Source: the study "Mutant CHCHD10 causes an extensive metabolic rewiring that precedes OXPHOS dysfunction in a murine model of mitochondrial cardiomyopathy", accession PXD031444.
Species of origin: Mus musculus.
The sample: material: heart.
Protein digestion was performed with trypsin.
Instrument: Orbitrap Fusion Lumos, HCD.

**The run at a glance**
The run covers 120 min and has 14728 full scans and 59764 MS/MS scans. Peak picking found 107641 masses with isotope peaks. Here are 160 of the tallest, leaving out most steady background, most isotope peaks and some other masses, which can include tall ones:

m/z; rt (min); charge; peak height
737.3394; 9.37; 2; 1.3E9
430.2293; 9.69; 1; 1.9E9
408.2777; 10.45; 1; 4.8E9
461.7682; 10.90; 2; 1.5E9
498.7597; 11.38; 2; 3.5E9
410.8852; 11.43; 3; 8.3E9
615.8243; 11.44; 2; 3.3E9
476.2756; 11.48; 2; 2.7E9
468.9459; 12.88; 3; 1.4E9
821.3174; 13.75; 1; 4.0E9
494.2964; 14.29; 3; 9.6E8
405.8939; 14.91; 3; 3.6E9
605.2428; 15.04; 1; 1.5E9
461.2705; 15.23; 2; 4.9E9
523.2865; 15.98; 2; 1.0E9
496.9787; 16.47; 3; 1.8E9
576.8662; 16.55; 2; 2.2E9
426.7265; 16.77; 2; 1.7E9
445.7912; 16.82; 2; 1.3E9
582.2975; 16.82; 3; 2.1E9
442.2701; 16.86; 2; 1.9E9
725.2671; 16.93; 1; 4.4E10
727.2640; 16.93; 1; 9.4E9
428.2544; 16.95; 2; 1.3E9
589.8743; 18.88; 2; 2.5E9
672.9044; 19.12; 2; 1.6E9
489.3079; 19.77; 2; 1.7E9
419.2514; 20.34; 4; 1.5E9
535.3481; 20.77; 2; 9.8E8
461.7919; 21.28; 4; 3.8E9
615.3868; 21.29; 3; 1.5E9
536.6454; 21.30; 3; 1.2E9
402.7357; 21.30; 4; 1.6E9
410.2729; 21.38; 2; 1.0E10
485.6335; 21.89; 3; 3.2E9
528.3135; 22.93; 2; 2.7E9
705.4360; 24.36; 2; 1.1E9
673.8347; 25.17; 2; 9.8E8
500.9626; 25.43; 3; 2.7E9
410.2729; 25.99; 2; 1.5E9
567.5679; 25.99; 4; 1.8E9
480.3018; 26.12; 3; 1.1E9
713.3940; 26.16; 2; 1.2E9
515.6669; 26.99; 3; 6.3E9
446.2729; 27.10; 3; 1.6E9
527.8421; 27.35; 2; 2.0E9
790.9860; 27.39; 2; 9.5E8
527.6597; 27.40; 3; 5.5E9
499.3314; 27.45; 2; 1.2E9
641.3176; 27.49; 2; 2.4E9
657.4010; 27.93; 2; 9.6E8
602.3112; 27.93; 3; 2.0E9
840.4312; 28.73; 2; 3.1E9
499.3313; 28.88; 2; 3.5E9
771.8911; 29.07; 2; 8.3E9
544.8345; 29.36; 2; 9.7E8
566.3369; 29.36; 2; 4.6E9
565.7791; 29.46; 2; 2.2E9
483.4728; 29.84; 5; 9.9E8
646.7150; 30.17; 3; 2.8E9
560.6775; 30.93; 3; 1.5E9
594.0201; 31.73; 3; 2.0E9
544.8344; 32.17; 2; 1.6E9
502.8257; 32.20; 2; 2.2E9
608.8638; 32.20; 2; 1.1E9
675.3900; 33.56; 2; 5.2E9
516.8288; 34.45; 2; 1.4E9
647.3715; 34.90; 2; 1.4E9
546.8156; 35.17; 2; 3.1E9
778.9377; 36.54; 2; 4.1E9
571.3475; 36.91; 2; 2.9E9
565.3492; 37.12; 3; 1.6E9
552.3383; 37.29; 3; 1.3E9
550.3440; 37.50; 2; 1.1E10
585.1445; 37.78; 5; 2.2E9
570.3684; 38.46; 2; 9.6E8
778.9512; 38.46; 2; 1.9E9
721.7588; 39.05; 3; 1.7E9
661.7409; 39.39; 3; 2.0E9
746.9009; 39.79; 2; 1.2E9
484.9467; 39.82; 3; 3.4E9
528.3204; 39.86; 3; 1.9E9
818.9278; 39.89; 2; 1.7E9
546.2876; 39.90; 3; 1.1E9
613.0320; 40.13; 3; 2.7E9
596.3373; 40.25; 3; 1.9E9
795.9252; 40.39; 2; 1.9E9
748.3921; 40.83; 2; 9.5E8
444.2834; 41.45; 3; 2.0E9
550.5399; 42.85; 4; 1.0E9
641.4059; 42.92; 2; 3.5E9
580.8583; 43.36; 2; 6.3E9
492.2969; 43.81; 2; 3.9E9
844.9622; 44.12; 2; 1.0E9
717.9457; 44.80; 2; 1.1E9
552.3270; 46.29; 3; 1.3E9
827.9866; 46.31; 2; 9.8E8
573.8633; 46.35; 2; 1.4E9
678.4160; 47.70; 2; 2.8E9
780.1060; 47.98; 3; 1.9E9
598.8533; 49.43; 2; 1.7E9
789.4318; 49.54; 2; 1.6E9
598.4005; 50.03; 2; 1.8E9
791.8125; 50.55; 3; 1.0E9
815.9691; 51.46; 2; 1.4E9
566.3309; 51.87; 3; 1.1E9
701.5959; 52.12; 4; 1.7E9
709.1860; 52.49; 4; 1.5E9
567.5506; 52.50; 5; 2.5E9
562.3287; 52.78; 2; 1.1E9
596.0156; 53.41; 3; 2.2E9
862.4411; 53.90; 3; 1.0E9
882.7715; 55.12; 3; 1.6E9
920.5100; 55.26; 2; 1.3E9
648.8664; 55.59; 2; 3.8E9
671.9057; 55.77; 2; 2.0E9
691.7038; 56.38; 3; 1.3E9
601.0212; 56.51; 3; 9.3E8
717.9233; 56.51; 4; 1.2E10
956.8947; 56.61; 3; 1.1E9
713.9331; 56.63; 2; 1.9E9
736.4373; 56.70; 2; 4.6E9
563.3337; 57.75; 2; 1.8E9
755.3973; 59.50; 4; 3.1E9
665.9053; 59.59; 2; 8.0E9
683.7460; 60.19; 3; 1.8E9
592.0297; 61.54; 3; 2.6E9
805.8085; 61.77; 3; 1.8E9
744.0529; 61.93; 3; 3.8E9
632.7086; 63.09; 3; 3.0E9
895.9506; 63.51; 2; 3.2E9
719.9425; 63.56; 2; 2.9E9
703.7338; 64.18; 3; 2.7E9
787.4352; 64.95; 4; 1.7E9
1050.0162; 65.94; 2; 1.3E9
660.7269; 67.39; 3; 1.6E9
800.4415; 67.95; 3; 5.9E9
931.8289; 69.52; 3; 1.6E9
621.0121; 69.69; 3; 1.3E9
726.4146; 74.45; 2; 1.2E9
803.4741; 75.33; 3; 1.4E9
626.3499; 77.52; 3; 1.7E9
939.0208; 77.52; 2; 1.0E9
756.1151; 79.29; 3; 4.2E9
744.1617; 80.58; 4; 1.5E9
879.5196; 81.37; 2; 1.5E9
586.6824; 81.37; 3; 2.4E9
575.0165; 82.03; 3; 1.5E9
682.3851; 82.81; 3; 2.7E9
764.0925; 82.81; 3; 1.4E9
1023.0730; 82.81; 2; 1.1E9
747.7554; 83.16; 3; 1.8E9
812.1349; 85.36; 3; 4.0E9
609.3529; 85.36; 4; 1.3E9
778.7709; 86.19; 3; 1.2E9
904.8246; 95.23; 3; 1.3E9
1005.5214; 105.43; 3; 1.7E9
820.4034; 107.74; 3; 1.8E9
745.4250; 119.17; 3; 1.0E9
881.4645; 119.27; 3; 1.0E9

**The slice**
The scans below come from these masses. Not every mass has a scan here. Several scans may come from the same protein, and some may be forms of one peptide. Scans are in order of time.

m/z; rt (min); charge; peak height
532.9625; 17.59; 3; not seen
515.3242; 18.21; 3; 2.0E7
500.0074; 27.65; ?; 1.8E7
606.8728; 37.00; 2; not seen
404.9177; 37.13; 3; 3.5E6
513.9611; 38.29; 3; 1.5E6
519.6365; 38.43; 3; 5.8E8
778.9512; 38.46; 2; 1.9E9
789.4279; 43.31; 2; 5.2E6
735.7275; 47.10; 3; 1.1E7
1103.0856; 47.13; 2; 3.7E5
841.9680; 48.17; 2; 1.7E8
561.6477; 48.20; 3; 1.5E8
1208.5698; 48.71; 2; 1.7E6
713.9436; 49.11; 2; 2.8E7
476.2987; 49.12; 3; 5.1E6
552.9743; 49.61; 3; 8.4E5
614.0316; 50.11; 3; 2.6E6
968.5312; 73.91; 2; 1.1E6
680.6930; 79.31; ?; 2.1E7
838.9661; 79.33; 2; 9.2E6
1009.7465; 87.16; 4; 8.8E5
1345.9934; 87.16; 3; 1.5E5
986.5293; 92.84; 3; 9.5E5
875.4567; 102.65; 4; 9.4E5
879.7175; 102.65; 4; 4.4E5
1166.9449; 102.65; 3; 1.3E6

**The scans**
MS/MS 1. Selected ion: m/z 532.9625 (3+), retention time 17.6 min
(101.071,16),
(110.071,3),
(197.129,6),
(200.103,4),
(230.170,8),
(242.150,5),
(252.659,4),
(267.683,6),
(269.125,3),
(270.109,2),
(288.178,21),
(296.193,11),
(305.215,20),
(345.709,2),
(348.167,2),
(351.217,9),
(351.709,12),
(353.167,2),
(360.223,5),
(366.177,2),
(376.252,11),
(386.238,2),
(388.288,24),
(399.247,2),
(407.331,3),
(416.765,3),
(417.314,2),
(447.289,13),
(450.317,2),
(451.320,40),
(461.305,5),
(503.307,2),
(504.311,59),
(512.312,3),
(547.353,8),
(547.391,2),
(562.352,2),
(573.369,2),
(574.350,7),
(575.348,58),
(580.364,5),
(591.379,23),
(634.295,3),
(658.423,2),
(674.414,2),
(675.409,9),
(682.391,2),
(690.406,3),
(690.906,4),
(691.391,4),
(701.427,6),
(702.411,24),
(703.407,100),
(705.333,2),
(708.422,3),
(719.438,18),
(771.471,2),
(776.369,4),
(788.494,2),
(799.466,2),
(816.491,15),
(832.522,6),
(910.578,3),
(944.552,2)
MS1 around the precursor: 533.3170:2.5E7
Possible peptides:
* HVEPGNAAIQEK(+304.21) | very likely
From: Hydroxyacylglutathione hydrolase, mitochondrial (Hagh, Q99KB8)
Annotation: 451.320 = y1 | 580.364 = y2 | 708.422 = y3 | 366.177 = b3 | 634.295 = b6 | 705.333 = b7 | 353.167 = b7++ | 776.369 = b8 | 562.352 = y2-H2O | 690.406 = y3-H2O | 691.391 = y3-NH3 | 345.709 = y3-H2O++ | 348.167 = b3-H2O | 101.071 = immonium Q | 110.071 = immonium H | 305.215 = intact tag

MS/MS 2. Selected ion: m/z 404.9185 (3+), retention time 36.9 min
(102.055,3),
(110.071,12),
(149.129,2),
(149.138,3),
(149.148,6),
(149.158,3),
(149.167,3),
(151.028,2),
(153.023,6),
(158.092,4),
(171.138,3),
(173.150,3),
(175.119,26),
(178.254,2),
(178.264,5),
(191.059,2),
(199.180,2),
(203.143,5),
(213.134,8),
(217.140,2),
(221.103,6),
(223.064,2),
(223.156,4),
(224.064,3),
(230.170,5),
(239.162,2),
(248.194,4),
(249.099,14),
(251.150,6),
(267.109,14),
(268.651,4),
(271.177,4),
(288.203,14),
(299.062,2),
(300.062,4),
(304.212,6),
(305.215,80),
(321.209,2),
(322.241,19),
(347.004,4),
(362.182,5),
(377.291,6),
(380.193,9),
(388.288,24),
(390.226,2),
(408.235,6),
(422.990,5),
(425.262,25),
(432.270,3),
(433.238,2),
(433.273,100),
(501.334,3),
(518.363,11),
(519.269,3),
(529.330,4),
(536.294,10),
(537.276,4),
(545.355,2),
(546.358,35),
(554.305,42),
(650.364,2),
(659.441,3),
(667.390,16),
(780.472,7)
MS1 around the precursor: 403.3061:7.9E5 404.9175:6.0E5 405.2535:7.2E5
Possible peptides:
* (+304.21)-QLIEHLR | near certain
From: Coiled-coil domain-containing protein 22 (Ccdc22, Q9JIG7)
Annotation: 175.119 = y1 | 288.203 = y2 | 425.262 = y3 | 213.134 = y3++ | 554.305 = y4 | 667.390 = y5 | 780.472 = y6 | 433.273 = b1 | 546.358 = b2 | 659.441 = b3 | 158.092 = y1-NH3 | 271.177 = y2-NH3 | 408.235 = y3-NH3 | 536.294 = y4-H2O | 537.276 = y4-NH3 | 268.651 = y4-H2O++ | 650.364 = y5-NH3 | 529.330 = b2-NH3 | 518.363 = a2 | 223.156 = HL-CO internal | 249.099 = EH-H2O internal | 251.150 = HL internal | 267.109 = EH internal | 362.182 = IEH-H2O internal | 380.193 = IEH internal | 102.055 = immonium E | 110.071 = immonium H | 305.215 = intact tag

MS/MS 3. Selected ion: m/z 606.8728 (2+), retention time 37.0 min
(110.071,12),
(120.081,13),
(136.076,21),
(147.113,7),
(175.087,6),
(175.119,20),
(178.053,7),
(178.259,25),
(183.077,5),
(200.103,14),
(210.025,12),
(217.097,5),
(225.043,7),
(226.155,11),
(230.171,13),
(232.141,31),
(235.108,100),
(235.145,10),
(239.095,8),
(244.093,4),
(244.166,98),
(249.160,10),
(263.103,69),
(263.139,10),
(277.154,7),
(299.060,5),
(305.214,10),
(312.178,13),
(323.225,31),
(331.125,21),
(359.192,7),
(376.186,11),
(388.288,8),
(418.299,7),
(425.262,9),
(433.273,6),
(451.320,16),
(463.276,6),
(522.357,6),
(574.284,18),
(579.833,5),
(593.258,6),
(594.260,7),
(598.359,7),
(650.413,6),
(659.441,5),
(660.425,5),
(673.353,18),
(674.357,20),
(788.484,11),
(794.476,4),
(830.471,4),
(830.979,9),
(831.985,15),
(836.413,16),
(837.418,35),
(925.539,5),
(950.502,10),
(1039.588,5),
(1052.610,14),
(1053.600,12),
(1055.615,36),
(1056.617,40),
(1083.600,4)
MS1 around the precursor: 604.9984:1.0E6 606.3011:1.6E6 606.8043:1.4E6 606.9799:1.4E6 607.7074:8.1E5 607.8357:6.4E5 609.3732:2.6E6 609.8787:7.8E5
The same neutral mass as scan 2, at another charge and at about the same time. Recurring here: that scan's b1, b3, y1 and y3.
Possible peptides:
* (+304.21)-QLIEHLR | very likely
From: Coiled-coil domain-containing protein 22 (Ccdc22, Q9JIG7)
Annotation: 175.119 = y1 | 425.262 = y3 | 433.273 = b1 | 659.441 = b3 | 788.484 = b4 | 925.539 = b5 | 463.276 = b5++ | 598.359 = parent-NH3++ | 110.071 = immonium H | 305.214 = intact tag

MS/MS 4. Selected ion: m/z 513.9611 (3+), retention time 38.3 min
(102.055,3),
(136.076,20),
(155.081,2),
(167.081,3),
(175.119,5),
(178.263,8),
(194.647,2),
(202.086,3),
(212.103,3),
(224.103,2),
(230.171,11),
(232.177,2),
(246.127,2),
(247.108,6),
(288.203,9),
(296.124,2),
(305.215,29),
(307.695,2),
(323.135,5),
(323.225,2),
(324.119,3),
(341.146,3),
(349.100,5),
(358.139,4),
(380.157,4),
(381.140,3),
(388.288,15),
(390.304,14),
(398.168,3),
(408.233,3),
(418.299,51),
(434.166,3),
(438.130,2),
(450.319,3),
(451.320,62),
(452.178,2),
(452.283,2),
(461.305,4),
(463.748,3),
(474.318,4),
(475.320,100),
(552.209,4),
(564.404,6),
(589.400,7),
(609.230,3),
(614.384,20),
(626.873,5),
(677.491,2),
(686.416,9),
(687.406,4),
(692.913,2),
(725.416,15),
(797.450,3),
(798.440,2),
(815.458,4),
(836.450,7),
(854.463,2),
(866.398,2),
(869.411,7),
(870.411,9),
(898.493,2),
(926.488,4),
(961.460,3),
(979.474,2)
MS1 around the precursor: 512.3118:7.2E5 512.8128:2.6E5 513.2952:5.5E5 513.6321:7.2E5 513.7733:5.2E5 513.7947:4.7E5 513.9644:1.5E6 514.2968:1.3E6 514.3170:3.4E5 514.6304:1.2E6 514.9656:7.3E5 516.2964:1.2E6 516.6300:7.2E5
Possible peptides:
* (+304.21)-LGPNEQ(-17.03)YK(+304.21) | very likely
From: Cytochrome c oxidase subunit NDUFA4 (Ndufa4, Q62425)
Annotation: 451.320 = y1 | 614.384 = y2 | 307.695 = y2++ | 725.416 = y3 | 854.463 = y4 | 418.299 = b1 | 475.320 = b2 | 686.416 = b4 | 815.458 = b5 | 926.488 = b6 | 836.450 = y4-H2O | 797.450 = b5-H2O | 798.440 = b5-NH3 | 390.304 = a1 | 898.493 = a6 | 155.081 = GP internal | 212.103 = PN internal | 323.135 = PNE-H2O internal | 341.146 = PNE internal | 398.168 = GPNE internal | 452.178 = PNEQ(-17.03) internal | 102.055 = immonium E | 136.076 = immonium Y | 305.215 = intact tag

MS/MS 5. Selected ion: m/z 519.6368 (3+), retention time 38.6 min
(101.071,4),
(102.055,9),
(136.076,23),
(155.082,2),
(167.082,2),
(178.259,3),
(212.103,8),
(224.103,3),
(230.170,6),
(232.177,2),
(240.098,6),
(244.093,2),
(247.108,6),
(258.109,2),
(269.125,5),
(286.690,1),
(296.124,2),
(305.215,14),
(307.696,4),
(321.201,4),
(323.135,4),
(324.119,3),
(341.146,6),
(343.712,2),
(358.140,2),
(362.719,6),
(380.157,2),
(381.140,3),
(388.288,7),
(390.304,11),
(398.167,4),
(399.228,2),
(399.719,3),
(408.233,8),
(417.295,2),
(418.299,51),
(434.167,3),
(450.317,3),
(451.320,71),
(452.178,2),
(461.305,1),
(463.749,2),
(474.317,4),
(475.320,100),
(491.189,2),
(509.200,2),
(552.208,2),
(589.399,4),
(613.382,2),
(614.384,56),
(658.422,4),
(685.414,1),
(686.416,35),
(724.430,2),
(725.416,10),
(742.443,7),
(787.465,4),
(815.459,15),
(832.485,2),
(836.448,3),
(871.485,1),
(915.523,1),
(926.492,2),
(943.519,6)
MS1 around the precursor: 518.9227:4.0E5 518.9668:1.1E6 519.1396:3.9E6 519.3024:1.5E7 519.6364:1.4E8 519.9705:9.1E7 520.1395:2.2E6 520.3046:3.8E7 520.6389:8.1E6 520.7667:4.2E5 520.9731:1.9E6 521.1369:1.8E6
Relative to scan 4, this peptide measures about 17.03 Da heavier. Shared peaks include scan 4's b1, b2, b4, b5, y1, y2 and y2++. Moved by the same mass: scan 4's b6 to 943.519, y3 to 742.443, y4 to 871.485.
Possible peptides:
* (+304.21)-LGPNEQYK(+304.21) | near certain
From: Cytochrome c oxidase subunit NDUFA4 (Ndufa4, Q62425)
Annotation: 451.320 = y1 | 614.384 = y2 | 307.696 = y2++ | 742.443 = y3 | 871.485 = y4 | 418.299 = b1 | 475.320 = b2 | 686.416 = b4 | 815.459 = b5 | 943.519 = b6 | 724.430 = y3-H2O | 725.416 = y3-NH3 | 926.492 = b6-NH3 | 390.304 = a1 | 658.422 = a4 | 787.465 = a5 | 915.523 = a6 | 155.082 = GP internal | 212.103 = PN internal | 240.098 = EQ-H2O internal | 244.093 = NE internal | 258.109 = EQ internal | 269.125 = GPN internal | 323.135 = PNE-H2O internal | 341.146 = PNE internal | 398.167 = GPNE internal | 101.071 = immonium Q | 102.055 = immonium E | 136.076 = immonium Y | 305.215 = intact tag

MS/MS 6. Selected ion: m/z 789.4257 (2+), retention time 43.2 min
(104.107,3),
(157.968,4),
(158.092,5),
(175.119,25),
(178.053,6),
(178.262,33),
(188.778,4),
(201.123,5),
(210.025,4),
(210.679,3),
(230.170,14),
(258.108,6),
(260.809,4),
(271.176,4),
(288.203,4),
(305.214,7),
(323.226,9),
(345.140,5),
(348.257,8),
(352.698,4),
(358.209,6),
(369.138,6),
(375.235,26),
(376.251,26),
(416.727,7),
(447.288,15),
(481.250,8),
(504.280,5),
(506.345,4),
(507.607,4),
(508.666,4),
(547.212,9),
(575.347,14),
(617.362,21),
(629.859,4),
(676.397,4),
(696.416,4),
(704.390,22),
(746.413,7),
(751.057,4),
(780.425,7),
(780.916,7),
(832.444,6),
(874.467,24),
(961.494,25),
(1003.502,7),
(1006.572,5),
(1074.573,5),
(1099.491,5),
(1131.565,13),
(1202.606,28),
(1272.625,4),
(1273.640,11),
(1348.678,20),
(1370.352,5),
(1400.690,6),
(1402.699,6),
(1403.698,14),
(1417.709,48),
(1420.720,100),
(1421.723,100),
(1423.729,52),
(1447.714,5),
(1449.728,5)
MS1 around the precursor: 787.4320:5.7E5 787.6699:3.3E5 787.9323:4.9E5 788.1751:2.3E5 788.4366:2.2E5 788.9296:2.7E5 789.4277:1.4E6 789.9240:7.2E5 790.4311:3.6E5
Possible peptides:
* (+304.21)-AAQEQELESLR | near certain
From: Coiled-coil domain-containing protein 22 (Ccdc22, Q9JIG7)
Annotation: 175.119 = y1 | 288.203 = y2 | 375.235 = y3 | 504.280 = y4 | 617.362 = y5 | 746.413 = y6 | 874.467 = y7 | 1003.502 = y8 | 1131.565 = y9 | 1202.606 = y10 | 376.251 = b1 | 447.288 = b2 | 575.347 = b3 | 704.390 = b4 | 832.444 = b5 | 961.494 = b6 | 1074.573 = b7 | 158.092 = y1-NH3 | 271.176 = y2-NH3 | 358.209 = y3-NH3 | 348.257 = a1 | 676.397 = a4 | 780.425 = parent-H2O++ | 780.916 = parent-NH3++ | 305.214 = intact tag

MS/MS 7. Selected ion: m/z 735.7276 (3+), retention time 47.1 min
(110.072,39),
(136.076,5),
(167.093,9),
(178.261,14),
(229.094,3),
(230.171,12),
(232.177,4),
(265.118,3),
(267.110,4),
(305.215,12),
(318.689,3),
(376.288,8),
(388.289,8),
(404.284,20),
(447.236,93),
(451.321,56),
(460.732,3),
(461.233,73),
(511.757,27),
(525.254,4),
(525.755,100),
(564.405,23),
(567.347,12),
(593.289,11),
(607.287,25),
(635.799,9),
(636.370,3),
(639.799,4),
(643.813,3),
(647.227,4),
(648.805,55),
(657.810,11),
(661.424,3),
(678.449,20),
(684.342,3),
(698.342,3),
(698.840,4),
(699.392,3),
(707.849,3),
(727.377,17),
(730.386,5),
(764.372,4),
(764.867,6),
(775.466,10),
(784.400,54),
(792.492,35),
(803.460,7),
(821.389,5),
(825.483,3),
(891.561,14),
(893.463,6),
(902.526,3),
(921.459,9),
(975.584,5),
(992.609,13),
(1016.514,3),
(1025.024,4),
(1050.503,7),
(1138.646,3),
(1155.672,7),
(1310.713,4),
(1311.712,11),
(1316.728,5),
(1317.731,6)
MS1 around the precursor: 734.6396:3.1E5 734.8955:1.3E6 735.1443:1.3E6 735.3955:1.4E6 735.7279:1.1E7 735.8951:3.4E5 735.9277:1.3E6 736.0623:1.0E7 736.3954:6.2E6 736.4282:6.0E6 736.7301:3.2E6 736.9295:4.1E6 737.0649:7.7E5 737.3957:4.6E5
Possible peptides:
* (+304.21)-VYC(+57.02)GHEYTVNNLK(+304.21) | near certain
From: Hydroxyacylglutathione hydrolase, mitochondrial (Hagh, Q99KB8)
Annotation: 451.321 = y1 | 564.405 = y2 | 678.449 = y3 | 792.492 = y4 | 891.561 = y5 | 992.609 = y6 | 1155.672 = y7 | 404.284 = b1 | 567.347 = b2 | 727.377 = b3 | 784.400 = b4 | 921.459 = b5 | 461.233 = b5++ | 1050.503 = b6 | 525.755 = b6++ | 607.287 = b7++ | 657.810 = b8++ | 764.372 = b10++ | 821.389 = b11++ | 661.424 = y3-NH3 | 775.466 = y4-NH3 | 975.584 = y6-NH3 | 1138.646 = y7-NH3 | 648.805 = b8-H2O++ | 698.342 = b9-H2O++ | 376.288 = a1 | 893.463 = a5 | 229.094 = NN internal | 265.118 = YT internal | 267.110 = HE internal | 110.072 = immonium H | 136.076 = immonium Y | 305.215 = intact tag | 698.840 = b9-H2O++ isotope | 764.867 = b10++ isotope

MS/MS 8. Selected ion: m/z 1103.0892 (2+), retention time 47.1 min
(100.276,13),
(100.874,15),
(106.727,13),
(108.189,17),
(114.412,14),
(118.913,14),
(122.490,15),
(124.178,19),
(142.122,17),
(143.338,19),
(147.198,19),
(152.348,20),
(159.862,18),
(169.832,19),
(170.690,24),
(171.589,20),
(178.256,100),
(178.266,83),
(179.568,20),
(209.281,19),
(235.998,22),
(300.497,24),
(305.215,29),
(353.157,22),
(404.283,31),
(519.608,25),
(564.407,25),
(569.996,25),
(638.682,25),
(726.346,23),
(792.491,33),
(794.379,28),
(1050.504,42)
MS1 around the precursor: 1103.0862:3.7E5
The same neutral mass as scan 7, in a different charge state and at about the same time. Recurring here: scan 7's b1, b6, y2 and y4.
Possible peptides:
* (+304.21)-VYC(+57.02)GHEYTVNNLK(+304.21) | very likely
From: Hydroxyacylglutathione hydrolase, mitochondrial (Hagh, Q99KB8)
Annotation: 564.407 = y2 | 792.491 = y4 | 404.283 = b1 | 1050.504 = b6 | 305.215 = intact tag

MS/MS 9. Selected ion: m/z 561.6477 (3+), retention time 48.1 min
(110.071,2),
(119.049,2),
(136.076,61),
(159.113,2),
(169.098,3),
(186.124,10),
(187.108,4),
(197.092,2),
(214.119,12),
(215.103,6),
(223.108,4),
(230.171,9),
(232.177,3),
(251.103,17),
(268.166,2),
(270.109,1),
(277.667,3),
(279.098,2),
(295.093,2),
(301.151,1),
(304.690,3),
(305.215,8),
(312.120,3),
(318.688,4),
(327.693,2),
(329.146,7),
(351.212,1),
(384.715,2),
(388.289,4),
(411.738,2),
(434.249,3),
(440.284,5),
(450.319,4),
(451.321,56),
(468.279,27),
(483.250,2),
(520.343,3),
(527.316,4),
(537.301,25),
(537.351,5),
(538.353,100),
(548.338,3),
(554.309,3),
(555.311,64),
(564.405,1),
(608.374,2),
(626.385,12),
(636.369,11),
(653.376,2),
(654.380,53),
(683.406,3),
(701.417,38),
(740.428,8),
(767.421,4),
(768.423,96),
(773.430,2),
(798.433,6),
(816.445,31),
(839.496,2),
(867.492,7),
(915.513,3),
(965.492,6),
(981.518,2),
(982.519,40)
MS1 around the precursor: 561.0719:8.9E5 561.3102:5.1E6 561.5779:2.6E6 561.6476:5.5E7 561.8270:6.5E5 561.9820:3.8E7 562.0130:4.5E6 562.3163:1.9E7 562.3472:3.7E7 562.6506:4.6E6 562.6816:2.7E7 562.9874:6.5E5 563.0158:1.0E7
Possible peptides:
* (+304.21)-YSVNVDYSK(+304.21) | near certain
From: Cytochrome c oxidase subunit NDUFA4 (Ndufa4, Q62425)
Annotation: 451.321 = y1 | 538.353 = y2 | 701.417 = y3 | 351.212 = y3++ | 816.445 = y4 | 915.513 = y5 | 468.279 = b1 | 555.311 = b2 | 654.380 = b3 | 768.423 = b4 | 867.492 = b5 | 982.519 = b6 | 520.343 = y2-H2O | 683.406 = y3-H2O | 798.433 = y4-H2O | 537.301 = b2-H2O | 636.369 = b3-H2O | 965.492 = b6-NH3 | 440.284 = a1 | 527.316 = a2 | 626.385 = a3 | 740.428 = a4 | 839.496 = a5 | 159.113 = SV-CO internal | 169.098 = SV-H2O internal | 186.124 = VN-CO internal | 187.108 = SV internal | 214.119 = VN internal | 215.103 = VD internal | 223.108 = YS-CO internal | 251.103 = YS internal | 279.098 = DY internal | 301.151 = SVN internal | 329.146 = NVD internal | 136.076 = immonium Y | 305.215 = intact tag

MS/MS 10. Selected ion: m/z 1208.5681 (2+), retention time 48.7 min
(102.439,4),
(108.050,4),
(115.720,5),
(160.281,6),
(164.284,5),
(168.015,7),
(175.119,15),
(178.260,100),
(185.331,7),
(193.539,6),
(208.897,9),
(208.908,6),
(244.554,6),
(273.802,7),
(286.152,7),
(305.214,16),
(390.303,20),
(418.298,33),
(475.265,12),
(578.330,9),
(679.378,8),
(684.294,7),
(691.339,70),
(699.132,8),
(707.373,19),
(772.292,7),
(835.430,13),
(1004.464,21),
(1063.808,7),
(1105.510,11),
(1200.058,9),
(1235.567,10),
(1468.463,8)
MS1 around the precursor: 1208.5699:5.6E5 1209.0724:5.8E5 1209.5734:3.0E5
Possible peptides:
* (+304.21)-IC(+57.02)EQFEAETPTDSEATQR | near certain
From: Peroxisomal biogenesis factor 19 (Pex19, Q8VCI5)
Annotation: 175.119 = y1 | 475.265 = y4 | 691.339 = y6 | 1004.464 = y9 | 1105.510 = y10 | 418.298 = b1 | 578.330 = b2 | 707.373 = b3 | 835.430 = b4 | 286.152 = y2-NH3 | 390.303 = a1 | 679.378 = a3 | 1200.058 = parent-NH3++ | 305.214 = intact tag

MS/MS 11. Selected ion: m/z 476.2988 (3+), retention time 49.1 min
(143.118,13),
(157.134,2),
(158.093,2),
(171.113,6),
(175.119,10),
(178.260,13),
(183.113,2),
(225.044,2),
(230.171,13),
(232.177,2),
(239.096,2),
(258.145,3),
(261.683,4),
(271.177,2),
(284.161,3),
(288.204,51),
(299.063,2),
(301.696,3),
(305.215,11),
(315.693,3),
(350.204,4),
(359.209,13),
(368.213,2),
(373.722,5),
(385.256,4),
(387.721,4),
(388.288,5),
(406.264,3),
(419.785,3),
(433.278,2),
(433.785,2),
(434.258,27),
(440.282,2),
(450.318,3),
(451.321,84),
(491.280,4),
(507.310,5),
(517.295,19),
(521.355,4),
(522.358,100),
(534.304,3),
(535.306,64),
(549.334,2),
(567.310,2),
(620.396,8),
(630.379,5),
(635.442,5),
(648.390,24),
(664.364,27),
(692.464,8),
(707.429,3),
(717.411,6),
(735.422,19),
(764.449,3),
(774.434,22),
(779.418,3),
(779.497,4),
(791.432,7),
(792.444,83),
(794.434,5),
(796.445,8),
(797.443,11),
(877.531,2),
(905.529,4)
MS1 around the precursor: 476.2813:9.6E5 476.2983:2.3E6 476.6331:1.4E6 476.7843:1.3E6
Possible peptides:
* (+304.21)-ETLSGLAK(+304.21) | near certain
From: Peroxisomal biogenesis factor 19 (Pex19, Q8VCI5)
Annotation: 451.321 = y1 | 522.358 = y2 | 261.683 = y2++ | 635.442 = y3 | 692.464 = y4 | 779.497 = y5 | 434.258 = b1 | 535.306 = b2 | 648.390 = b3 | 735.422 = b4 | 792.444 = b5 | 905.529 = b6 | 517.295 = b2-H2O | 630.379 = b3-H2O | 717.411 = b4-H2O | 774.434 = b5-H2O | 406.264 = a1 | 507.310 = a2 | 620.396 = a3 | 707.429 = a4 | 764.449 = a5 | 877.531 = a6 | 143.118 = GL-CO internal | 171.113 = GL internal | 258.145 = LSG internal | 305.215 = intact tag

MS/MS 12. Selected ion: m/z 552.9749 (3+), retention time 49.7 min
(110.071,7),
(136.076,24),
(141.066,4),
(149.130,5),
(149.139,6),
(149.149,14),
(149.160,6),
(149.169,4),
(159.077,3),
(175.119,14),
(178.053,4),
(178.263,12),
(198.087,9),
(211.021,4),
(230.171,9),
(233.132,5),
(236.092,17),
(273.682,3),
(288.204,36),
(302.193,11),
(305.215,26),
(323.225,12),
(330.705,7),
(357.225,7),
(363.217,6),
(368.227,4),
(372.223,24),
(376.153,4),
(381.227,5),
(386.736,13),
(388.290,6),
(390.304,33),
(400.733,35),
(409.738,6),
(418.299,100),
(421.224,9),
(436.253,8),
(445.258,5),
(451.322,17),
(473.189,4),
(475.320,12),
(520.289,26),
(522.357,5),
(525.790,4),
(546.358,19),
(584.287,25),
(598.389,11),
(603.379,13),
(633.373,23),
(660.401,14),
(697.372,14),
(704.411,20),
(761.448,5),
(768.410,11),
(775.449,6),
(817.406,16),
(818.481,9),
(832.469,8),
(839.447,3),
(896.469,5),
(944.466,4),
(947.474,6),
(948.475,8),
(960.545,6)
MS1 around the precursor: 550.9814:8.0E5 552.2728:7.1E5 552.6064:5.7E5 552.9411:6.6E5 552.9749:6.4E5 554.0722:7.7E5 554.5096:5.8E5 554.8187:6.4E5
Possible peptides:
* (+304.21)-IGAGGTGAALYVM(+15.99)R | near certain
From: Cytochrome c oxidase subunit NDUFA4 (Ndufa4, Q62425)
Annotation: 175.119 = y1 | 421.224 = y3 | 584.287 = y4 | 697.372 = y5 | 768.410 = y6 | 839.447 = y7 | 896.469 = y8 | 418.299 = b1 | 475.320 = b2 | 546.358 = b3 | 603.379 = b4 | 660.401 = b5 | 761.448 = b6 | 960.545 = b9 | 357.225 = y3-CH4SO | 520.289 = y4-CH4SO | 633.373 = y5-CH4SO | 704.411 = y6-CH4SO | 775.449 = y7-CH4SO | 832.469 = y8-CH4SO | 390.304 = a1 | 136.076 = immonium Y | 305.215 = intact tag

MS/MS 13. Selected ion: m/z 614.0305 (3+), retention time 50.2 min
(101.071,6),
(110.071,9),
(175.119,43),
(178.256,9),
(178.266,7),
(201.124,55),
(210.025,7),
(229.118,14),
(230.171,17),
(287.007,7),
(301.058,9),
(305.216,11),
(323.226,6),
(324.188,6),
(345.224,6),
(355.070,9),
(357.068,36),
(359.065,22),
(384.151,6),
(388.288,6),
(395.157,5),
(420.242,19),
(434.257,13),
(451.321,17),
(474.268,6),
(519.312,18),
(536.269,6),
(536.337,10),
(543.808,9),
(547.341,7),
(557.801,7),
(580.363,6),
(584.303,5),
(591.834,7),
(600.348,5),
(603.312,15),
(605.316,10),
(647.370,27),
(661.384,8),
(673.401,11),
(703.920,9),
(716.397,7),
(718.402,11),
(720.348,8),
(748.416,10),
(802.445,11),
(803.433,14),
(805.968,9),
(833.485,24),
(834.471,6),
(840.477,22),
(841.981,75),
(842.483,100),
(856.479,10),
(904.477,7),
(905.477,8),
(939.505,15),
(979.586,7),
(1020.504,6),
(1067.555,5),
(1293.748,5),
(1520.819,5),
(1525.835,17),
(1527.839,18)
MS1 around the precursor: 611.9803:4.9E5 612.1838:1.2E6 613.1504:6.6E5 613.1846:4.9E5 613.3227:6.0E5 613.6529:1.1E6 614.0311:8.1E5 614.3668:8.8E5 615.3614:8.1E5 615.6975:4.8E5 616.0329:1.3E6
Possible peptides:
* (+304.21)-EINSLSGK(+304.21)LDR | near certain
From: Coiled-coil domain-containing protein 22 (Ccdc22, Q9JIG7)
Annotation: 175.119 = y1 | 979.586 = y6 | 1293.748 = y9 | 647.370 = y9++ | 703.920 = y10++ | 434.257 = b1 | 547.341 = b2 | 661.384 = b3 | 748.416 = b4 | 833.485 = b10++ | 305.216 = intact tag
Probable co-eluting peptide: (+304.21)-DVQATDTSIEELGR/3 at m/z 613.32, with 345.224 = y3 | 474.268 = y4 | 519.312 = b2 | 603.312 = y5 | 716.397 = y6 | 718.402 = b4 | 904.477 = y8

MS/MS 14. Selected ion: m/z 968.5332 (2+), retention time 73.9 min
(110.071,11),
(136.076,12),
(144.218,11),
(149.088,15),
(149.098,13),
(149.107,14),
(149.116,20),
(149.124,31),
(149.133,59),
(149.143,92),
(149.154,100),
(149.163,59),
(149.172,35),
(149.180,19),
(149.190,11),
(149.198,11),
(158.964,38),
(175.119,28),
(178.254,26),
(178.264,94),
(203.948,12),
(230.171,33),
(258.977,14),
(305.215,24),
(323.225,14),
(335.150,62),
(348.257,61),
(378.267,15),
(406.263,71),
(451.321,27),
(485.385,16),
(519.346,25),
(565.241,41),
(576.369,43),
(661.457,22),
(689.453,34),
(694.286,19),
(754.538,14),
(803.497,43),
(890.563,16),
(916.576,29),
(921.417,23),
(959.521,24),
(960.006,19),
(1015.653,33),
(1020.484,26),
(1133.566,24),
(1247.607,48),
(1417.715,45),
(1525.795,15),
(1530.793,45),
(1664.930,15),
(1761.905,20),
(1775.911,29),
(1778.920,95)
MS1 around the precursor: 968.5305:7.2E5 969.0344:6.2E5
Possible peptides:
* (+304.21)-TLGINLVQVETEC(+57.02)R | near certain
From: Coiled-coil domain-containing protein 22 (Ccdc22, Q9JIG7)
Annotation: 175.119 = y1 | 335.150 = y2 | 565.241 = y4 | 694.286 = y5 | 921.417 = y7 | 1020.484 = y8 | 1133.566 = y9 | 1247.607 = y10 | 1417.715 = y12 | 1530.793 = y13 | 406.263 = b1 | 519.346 = b2 | 576.369 = b3 | 689.453 = b4 | 803.497 = b5 | 916.576 = b6 | 1015.653 = b7 | 378.267 = a1 | 661.457 = a4 | 959.521 = parent-H2O++ | 305.215 = intact tag

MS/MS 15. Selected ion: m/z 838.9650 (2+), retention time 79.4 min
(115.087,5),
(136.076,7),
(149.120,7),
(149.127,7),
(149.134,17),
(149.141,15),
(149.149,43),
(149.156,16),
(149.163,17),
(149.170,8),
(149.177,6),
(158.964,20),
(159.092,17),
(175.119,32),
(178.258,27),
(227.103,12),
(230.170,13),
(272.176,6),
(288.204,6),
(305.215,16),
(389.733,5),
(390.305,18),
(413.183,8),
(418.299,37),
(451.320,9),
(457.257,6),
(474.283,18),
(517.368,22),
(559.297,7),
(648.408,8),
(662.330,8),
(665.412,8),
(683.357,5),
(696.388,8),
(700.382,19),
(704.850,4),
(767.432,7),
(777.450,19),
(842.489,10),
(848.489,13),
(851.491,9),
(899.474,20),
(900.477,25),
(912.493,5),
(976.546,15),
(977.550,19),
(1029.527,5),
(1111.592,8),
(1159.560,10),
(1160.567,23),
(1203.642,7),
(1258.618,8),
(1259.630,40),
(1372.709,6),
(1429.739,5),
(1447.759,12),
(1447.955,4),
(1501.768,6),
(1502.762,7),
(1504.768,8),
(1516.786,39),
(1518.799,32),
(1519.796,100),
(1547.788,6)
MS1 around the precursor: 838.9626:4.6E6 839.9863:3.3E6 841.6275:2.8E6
Possible peptides:
* (+304.21)-LVMEAQPEWLR isolated at M+1 | very likely
* (+304.21)-LTSIEEEPLWR | long shot
More than one sequence is compatible with the scan.
From: Protein bicaudal D homolog 2 (Bicd2, Q921C5)
Annotation for the first candidate: 175.119 = y1 | 288.204 = y2 | 474.283 = y3 | 700.382 = y5 | 899.474 = y7 | 1159.560 = y9 | 1258.618 = y10 | 418.299 = b1 | 517.368 = b2 | 648.408 = b3 | 777.450 = b4 | 848.489 = b5 | 976.546 = b6 | 457.257 = y3-NH3 | 683.357 = y5-NH3 | 390.305 = a1 | 413.183 = PEW internal | 159.092 = immonium W | 305.215 = intact tag | 900.477 = y7 isotope | 977.550 = b6 isotope | 1160.567 = y9 isotope | 1259.630 = y10 isotope

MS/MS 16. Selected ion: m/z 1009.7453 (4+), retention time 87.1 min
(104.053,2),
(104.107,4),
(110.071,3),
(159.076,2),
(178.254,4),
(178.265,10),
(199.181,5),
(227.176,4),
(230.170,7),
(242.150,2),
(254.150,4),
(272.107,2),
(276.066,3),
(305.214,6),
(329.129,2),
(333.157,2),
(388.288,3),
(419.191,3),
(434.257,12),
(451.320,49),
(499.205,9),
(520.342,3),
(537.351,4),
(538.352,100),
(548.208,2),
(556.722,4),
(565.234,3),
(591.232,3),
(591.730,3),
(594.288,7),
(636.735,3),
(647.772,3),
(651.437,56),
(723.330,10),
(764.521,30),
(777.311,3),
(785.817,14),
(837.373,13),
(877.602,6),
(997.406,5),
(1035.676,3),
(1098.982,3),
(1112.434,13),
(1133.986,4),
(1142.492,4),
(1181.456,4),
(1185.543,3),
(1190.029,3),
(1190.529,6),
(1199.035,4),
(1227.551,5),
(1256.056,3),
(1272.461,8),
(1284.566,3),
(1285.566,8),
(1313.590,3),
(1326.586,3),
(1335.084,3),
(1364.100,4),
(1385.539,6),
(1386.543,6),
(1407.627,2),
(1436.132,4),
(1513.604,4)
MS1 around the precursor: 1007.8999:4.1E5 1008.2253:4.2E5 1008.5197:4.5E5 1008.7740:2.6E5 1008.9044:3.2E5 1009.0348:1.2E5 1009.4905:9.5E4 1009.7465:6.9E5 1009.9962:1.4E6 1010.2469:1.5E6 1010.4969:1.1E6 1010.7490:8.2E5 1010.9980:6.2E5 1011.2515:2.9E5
Possible peptides:
* (+304.21)-EC(+57.02)ENC(+57.02)DC(+57.02)LQGFQLTHSLGGGTGSGMGTLLISK(+304.21) | near certain
From: Tubulin beta-3 chain (Tubb3, Q9ERD7)
Annotation: 451.320 = y1 | 538.352 = y2 | 651.437 = y3 | 764.521 = y4 | 877.602 = y5 | 1035.676 = y7 | 434.257 = b1 | 594.288 = b2 | 723.330 = b3 | 837.373 = b4 | 997.406 = b5 | 1112.434 = b6 | 1272.461 = b7 | 1385.539 = b8 | 1513.604 = b9 | 1098.982 = b15++ | 1142.492 = b16++ | 1199.035 = b17++ | 1227.551 = b18++ | 1256.056 = b19++ | 1284.566 = b20++ | 1335.084 = b21++ | 520.342 = y2-H2O | 1133.986 = b16-NH3++ | 1190.029 = b17-H2O++ | 1190.529 = b17-NH3++ | 1326.586 = b21-NH3++ | 159.076 = GT internal | 199.181 = LL-CO internal | 227.176 = LL internal | 242.150 = LQ internal | 276.066 = C(+57.02)D internal | 333.157 = QGF internal | 104.053 = immonium M | 110.071 = immonium H | 305.214 = intact tag | 1386.543 = b8 isotope

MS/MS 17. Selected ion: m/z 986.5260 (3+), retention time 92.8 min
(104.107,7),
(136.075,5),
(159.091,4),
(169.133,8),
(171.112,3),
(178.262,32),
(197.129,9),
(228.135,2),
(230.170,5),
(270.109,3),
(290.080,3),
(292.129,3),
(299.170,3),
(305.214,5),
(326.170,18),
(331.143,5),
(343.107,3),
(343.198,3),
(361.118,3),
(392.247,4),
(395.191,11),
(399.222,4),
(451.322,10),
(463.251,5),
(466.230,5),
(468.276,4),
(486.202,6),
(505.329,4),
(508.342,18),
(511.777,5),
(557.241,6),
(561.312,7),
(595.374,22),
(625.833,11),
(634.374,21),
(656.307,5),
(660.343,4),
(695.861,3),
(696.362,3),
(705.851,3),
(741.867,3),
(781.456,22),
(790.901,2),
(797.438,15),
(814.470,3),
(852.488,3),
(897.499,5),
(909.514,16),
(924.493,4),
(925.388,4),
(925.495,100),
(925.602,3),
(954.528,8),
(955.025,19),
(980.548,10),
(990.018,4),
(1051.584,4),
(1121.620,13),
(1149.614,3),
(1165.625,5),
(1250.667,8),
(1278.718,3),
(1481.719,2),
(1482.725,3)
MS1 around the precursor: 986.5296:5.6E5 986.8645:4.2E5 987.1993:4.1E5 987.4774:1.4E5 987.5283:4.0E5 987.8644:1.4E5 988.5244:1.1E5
Possible peptides:
* (+304.21)-SLEYQPVEC(+57.02)AVVINAAGAWSGK(+304.21) | near certain
From: FAD-dependent oxidoreductase domain-containing protein 1 (Foxred1, Q3TQB2)
Annotation: 451.322 = y1 | 508.342 = y2 | 595.374 = y3 | 781.456 = y4 | 852.488 = y5 | 909.514 = y6 | 980.548 = y7 | 1051.584 = y8 | 1165.625 = y9 | 1278.718 = y10 | 392.247 = b1 | 505.329 = b2 | 634.374 = b3 | 797.438 = b4 | 925.495 = b5 | 1121.620 = b7 | 1250.667 = b8 | 1481.719 = b10 | 897.499 = a5 | 169.133 = PV-CO internal | 171.112 = AV internal | 197.129 = PV internal | 228.135 = IN internal | 290.080 = EC(+57.02) internal | 292.129 = YQ internal | 299.170 = INA internal | 326.170 = PVE internal | 331.143 = C(+57.02)AV internal | 343.107 = EC(+57.02)A-H2O internal | 361.118 = EC(+57.02)A internal | 486.202 = PVEC(+57.02) internal | 557.241 = PVEC(+57.02)A internal | 656.307 = PVEC(+57.02)AV internal | 136.075 = immonium Y | 159.091 = immonium W | 305.214 = intact tag | 1482.725 = b10 isotope

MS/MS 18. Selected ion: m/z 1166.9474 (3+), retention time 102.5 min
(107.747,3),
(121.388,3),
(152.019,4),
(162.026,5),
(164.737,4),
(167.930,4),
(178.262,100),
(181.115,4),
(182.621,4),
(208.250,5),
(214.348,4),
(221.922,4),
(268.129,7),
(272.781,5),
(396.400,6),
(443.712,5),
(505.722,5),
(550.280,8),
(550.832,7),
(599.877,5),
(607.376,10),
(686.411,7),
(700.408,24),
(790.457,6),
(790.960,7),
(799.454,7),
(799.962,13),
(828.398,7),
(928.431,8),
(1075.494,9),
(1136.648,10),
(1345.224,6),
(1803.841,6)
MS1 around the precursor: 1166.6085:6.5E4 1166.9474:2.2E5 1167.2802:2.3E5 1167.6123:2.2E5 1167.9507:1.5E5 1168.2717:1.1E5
Possible peptides:
* (+304.21)-EK(+304.21)YAIGEPTVPSTLAEEFTYNPFMR | very likely
From: Hydroxyacylglutathione hydrolase, mitochondrial (Hagh, Q99KB8)
Annotation: 550.280 = y4 | 928.431 = y7 | 1075.494 = y8 | 550.832 = b4++ | 607.376 = b5++ | 700.408 = b7++ | 799.454 = b9++ | 790.457 = b9-H2O++ | 790.960 = b9-H2O++ isotope | 799.962 = b9++ isotope

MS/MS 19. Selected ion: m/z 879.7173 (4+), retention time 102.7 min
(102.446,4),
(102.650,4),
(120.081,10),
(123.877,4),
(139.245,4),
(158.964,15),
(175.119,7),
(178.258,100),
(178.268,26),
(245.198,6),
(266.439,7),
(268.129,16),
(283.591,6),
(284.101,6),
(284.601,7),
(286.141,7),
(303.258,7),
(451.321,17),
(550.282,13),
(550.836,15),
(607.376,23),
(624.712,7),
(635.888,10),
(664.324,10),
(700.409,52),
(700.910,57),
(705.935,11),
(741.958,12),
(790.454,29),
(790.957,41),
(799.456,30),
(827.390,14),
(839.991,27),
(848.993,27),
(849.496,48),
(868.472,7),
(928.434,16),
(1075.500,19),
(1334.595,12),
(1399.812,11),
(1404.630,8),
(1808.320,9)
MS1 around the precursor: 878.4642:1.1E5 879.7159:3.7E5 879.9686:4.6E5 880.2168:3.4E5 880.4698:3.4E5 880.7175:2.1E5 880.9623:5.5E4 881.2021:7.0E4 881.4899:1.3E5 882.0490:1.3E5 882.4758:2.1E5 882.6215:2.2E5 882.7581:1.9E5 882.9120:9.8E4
Possible peptides:
* (+304.21)-EK(+304.21)YAIGEPTVP(+15.99)STLAEEFTYNPFMR isolated at M+1 | likely
From: Hydroxyacylglutathione hydrolase, mitochondrial (Hagh, Q99KB8), if the peptide is right
Annotation: 175.119 = y1 | 550.282 = y4 | 664.324 = y5 | 827.390 = y6 | 928.434 = y7 | 1075.500 = y8 | 1404.630 = y11 | 550.836 = b4++ | 607.376 = b5++ | 635.888 = b6++ | 1399.812 = b7 | 700.409 = b7++ | 799.456 = b9++ | 848.993 = b10++ | 790.454 = b9-H2O++ | 839.991 = b10-H2O++ | 120.081 = immonium F | 700.910 = b7++ isotope | 790.957 = b9-H2O++ isotope | 849.496 = b10++ isotope

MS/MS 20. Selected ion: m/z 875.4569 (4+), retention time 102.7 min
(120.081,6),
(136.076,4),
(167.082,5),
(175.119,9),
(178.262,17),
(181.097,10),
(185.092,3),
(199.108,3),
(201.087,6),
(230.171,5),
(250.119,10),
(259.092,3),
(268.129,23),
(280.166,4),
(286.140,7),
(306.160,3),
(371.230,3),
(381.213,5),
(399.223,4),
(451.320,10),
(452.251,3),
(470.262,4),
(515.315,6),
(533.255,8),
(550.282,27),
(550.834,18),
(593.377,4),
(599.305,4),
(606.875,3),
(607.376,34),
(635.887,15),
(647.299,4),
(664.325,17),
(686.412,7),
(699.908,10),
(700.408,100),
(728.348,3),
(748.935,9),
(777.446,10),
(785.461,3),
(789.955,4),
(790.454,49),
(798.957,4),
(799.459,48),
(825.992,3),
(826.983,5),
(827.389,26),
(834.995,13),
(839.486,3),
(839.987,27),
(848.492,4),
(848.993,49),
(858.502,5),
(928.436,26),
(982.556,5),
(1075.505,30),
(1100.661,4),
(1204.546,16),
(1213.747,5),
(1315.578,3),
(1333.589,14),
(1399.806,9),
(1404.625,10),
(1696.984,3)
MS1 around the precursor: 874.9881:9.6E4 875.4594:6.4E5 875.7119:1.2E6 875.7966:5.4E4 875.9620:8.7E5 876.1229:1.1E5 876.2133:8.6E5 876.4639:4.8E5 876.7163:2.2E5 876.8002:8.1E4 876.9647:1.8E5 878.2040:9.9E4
The same neutral mass as scan 18, in a different charge state and at about the same time. Recurring here: that scan's b4++, b5++, b7++, b9++, y4, y7 and y8.
Possible peptides:
* (+304.21)-EK(+304.21)YAIGEPTVPSTLAEEFTYNPFMR | near certain
From: Hydroxyacylglutathione hydrolase, mitochondrial (Hagh, Q99KB8)
Annotation: 175.119 = y1 | 306.160 = y2 | 550.282 = y4 | 664.325 = y5 | 827.389 = y6 | 928.436 = y7 | 1075.505 = y8 | 1204.546 = y9 | 1333.589 = y10 | 1404.625 = y11 | 515.315 = b3++ | 1100.661 = b4 | 550.834 = b4++ | 1213.747 = b5 | 607.376 = b5++ | 635.887 = b6++ | 1399.806 = b7 | 700.408 = b7++ | 748.935 = b8++ | 799.459 = b9++ | 1696.984 = b10 | 848.993 = b10++ | 533.255 = y4-NH3 | 647.299 = y5-NH3 | 1315.578 = y10-H2O | 790.454 = b9-H2O++ | 839.987 = b10-H2O++ | 982.556 = b13-H2O++ | 167.082 = PS-H2O internal | 181.097 = PT-H2O internal | 185.092 = PS internal | 199.108 = PT internal | 201.087 = AE internal | 259.092 = EE internal | 268.129 = PST-H2O internal | 286.140 = PST internal | 399.223 = PSTL internal | 470.262 = PSTLA internal | 599.305 = PSTLAE internal | 120.081 = immonium F | 136.076 = immonium Y

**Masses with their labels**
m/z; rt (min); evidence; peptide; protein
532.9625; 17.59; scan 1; HVEPGNAAIQEK(+304.21); Hagh
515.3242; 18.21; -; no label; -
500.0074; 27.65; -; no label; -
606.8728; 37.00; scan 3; (+304.21)-QLIEHLR; Ccdc22
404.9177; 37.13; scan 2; (+304.21)-QLIEHLR; Ccdc22
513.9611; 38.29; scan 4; (+304.21)-LGPNEQ(-17.03)YK(+304.21); Ndufa4
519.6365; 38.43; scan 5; (+304.21)-LGPNEQYK(+304.21); Ndufa4
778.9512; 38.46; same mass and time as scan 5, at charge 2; (+304.21)-LGPNEQYK(+304.21); Ndufa4
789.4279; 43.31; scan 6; (+304.21)-AAQEQELESLR; Ccdc22
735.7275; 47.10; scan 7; (+304.21)-VYC(+57.02)GHEYTVNNLK(+304.21); Hagh
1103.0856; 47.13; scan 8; (+304.21)-VYC(+57.02)GHEYTVNNLK(+304.21); Hagh
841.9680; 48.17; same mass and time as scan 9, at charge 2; (+304.21)-YSVNVDYSK(+304.21); Ndufa4
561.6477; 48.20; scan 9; (+304.21)-YSVNVDYSK(+304.21); Ndufa4
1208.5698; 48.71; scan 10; (+304.21)-IC(+57.02)EQFEAETPTDSEATQR; Pex19
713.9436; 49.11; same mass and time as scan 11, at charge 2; (+304.21)-ETLSGLAK(+304.21); Pex19
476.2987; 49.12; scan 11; (+304.21)-ETLSGLAK(+304.21); Pex19
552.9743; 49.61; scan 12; (+304.21)-IGAGGTGAALYVM(+15.99)R; Ndufa4
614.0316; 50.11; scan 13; (+304.21)-EINSLSGK(+304.21)LDR; Ccdc22
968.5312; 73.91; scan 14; (+304.21)-TLGINLVQVETEC(+57.02)R; Ccdc22
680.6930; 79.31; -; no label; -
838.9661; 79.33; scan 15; (+304.21)-LVMEAQPEWLR isolated at M+1; Bicd2
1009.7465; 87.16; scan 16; (+304.21)-EC(+57.02)ENC(+57.02)DC(+57.02)LQGFQLTHSLGGGTGSGMGTLLISK(+304.21); Tubb3
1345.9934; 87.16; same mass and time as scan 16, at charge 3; (+304.21)-EC(+57.02)ENC(+57.02)DC(+57.02)LQGFQLTHSLGGGTGSGMGTLLISK(+304.21); Tubb3
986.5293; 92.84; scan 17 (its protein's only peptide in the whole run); (+304.21)-SLEYQPVEC(+57.02)AVVINAAGAWSGK(+304.21); Foxred1 (rests on one peptide)
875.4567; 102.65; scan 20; (+304.21)-EK(+304.21)YAIGEPTVPSTLAEEFTYNPFMR; Hagh
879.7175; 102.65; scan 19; (+304.21)-EK(+304.21)YAIGEPTVP(+15.99)STLAEEFTYNPFMR isolated at M+1 (uncertain); Hagh, if the peptide is right
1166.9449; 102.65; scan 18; (+304.21)-EK(+304.21)YAIGEPTVPSTLAEEFTYNPFMR; Hagh

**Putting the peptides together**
- Scans 1, 7, 8, 18 and 20: 3 peptides of Hydroxyacylglutathione hydrolase, mitochondrial (Hagh, Q99KB8). These scans cover residues 218-230, 234-245 and 251-275 of its 309 residues. Scan 19 may belong here too.
- Scans 2, 3, 6, 13 and 14: 4 peptides of Coiled-coil domain-containing protein 22 (Ccdc22, Q9JIG7). These scans cover residues 251-257, 328-338, 357-370 and 524-534 of its 627 residues.
- Scans 4, 5, 9 and 12: 3 peptides of Cytochrome c oxidase subunit NDUFA4 (Ndufa4, Q62425). These scans cover residues 22-35, 57-64 and 66-74 of its 82 residues.
- Scans 10 and 11: 2 peptides of Peroxisomal biogenesis factor 19 (Pex19, Q8VCI5). These scans cover residues 131-138 and 228-245 of its 299 residues.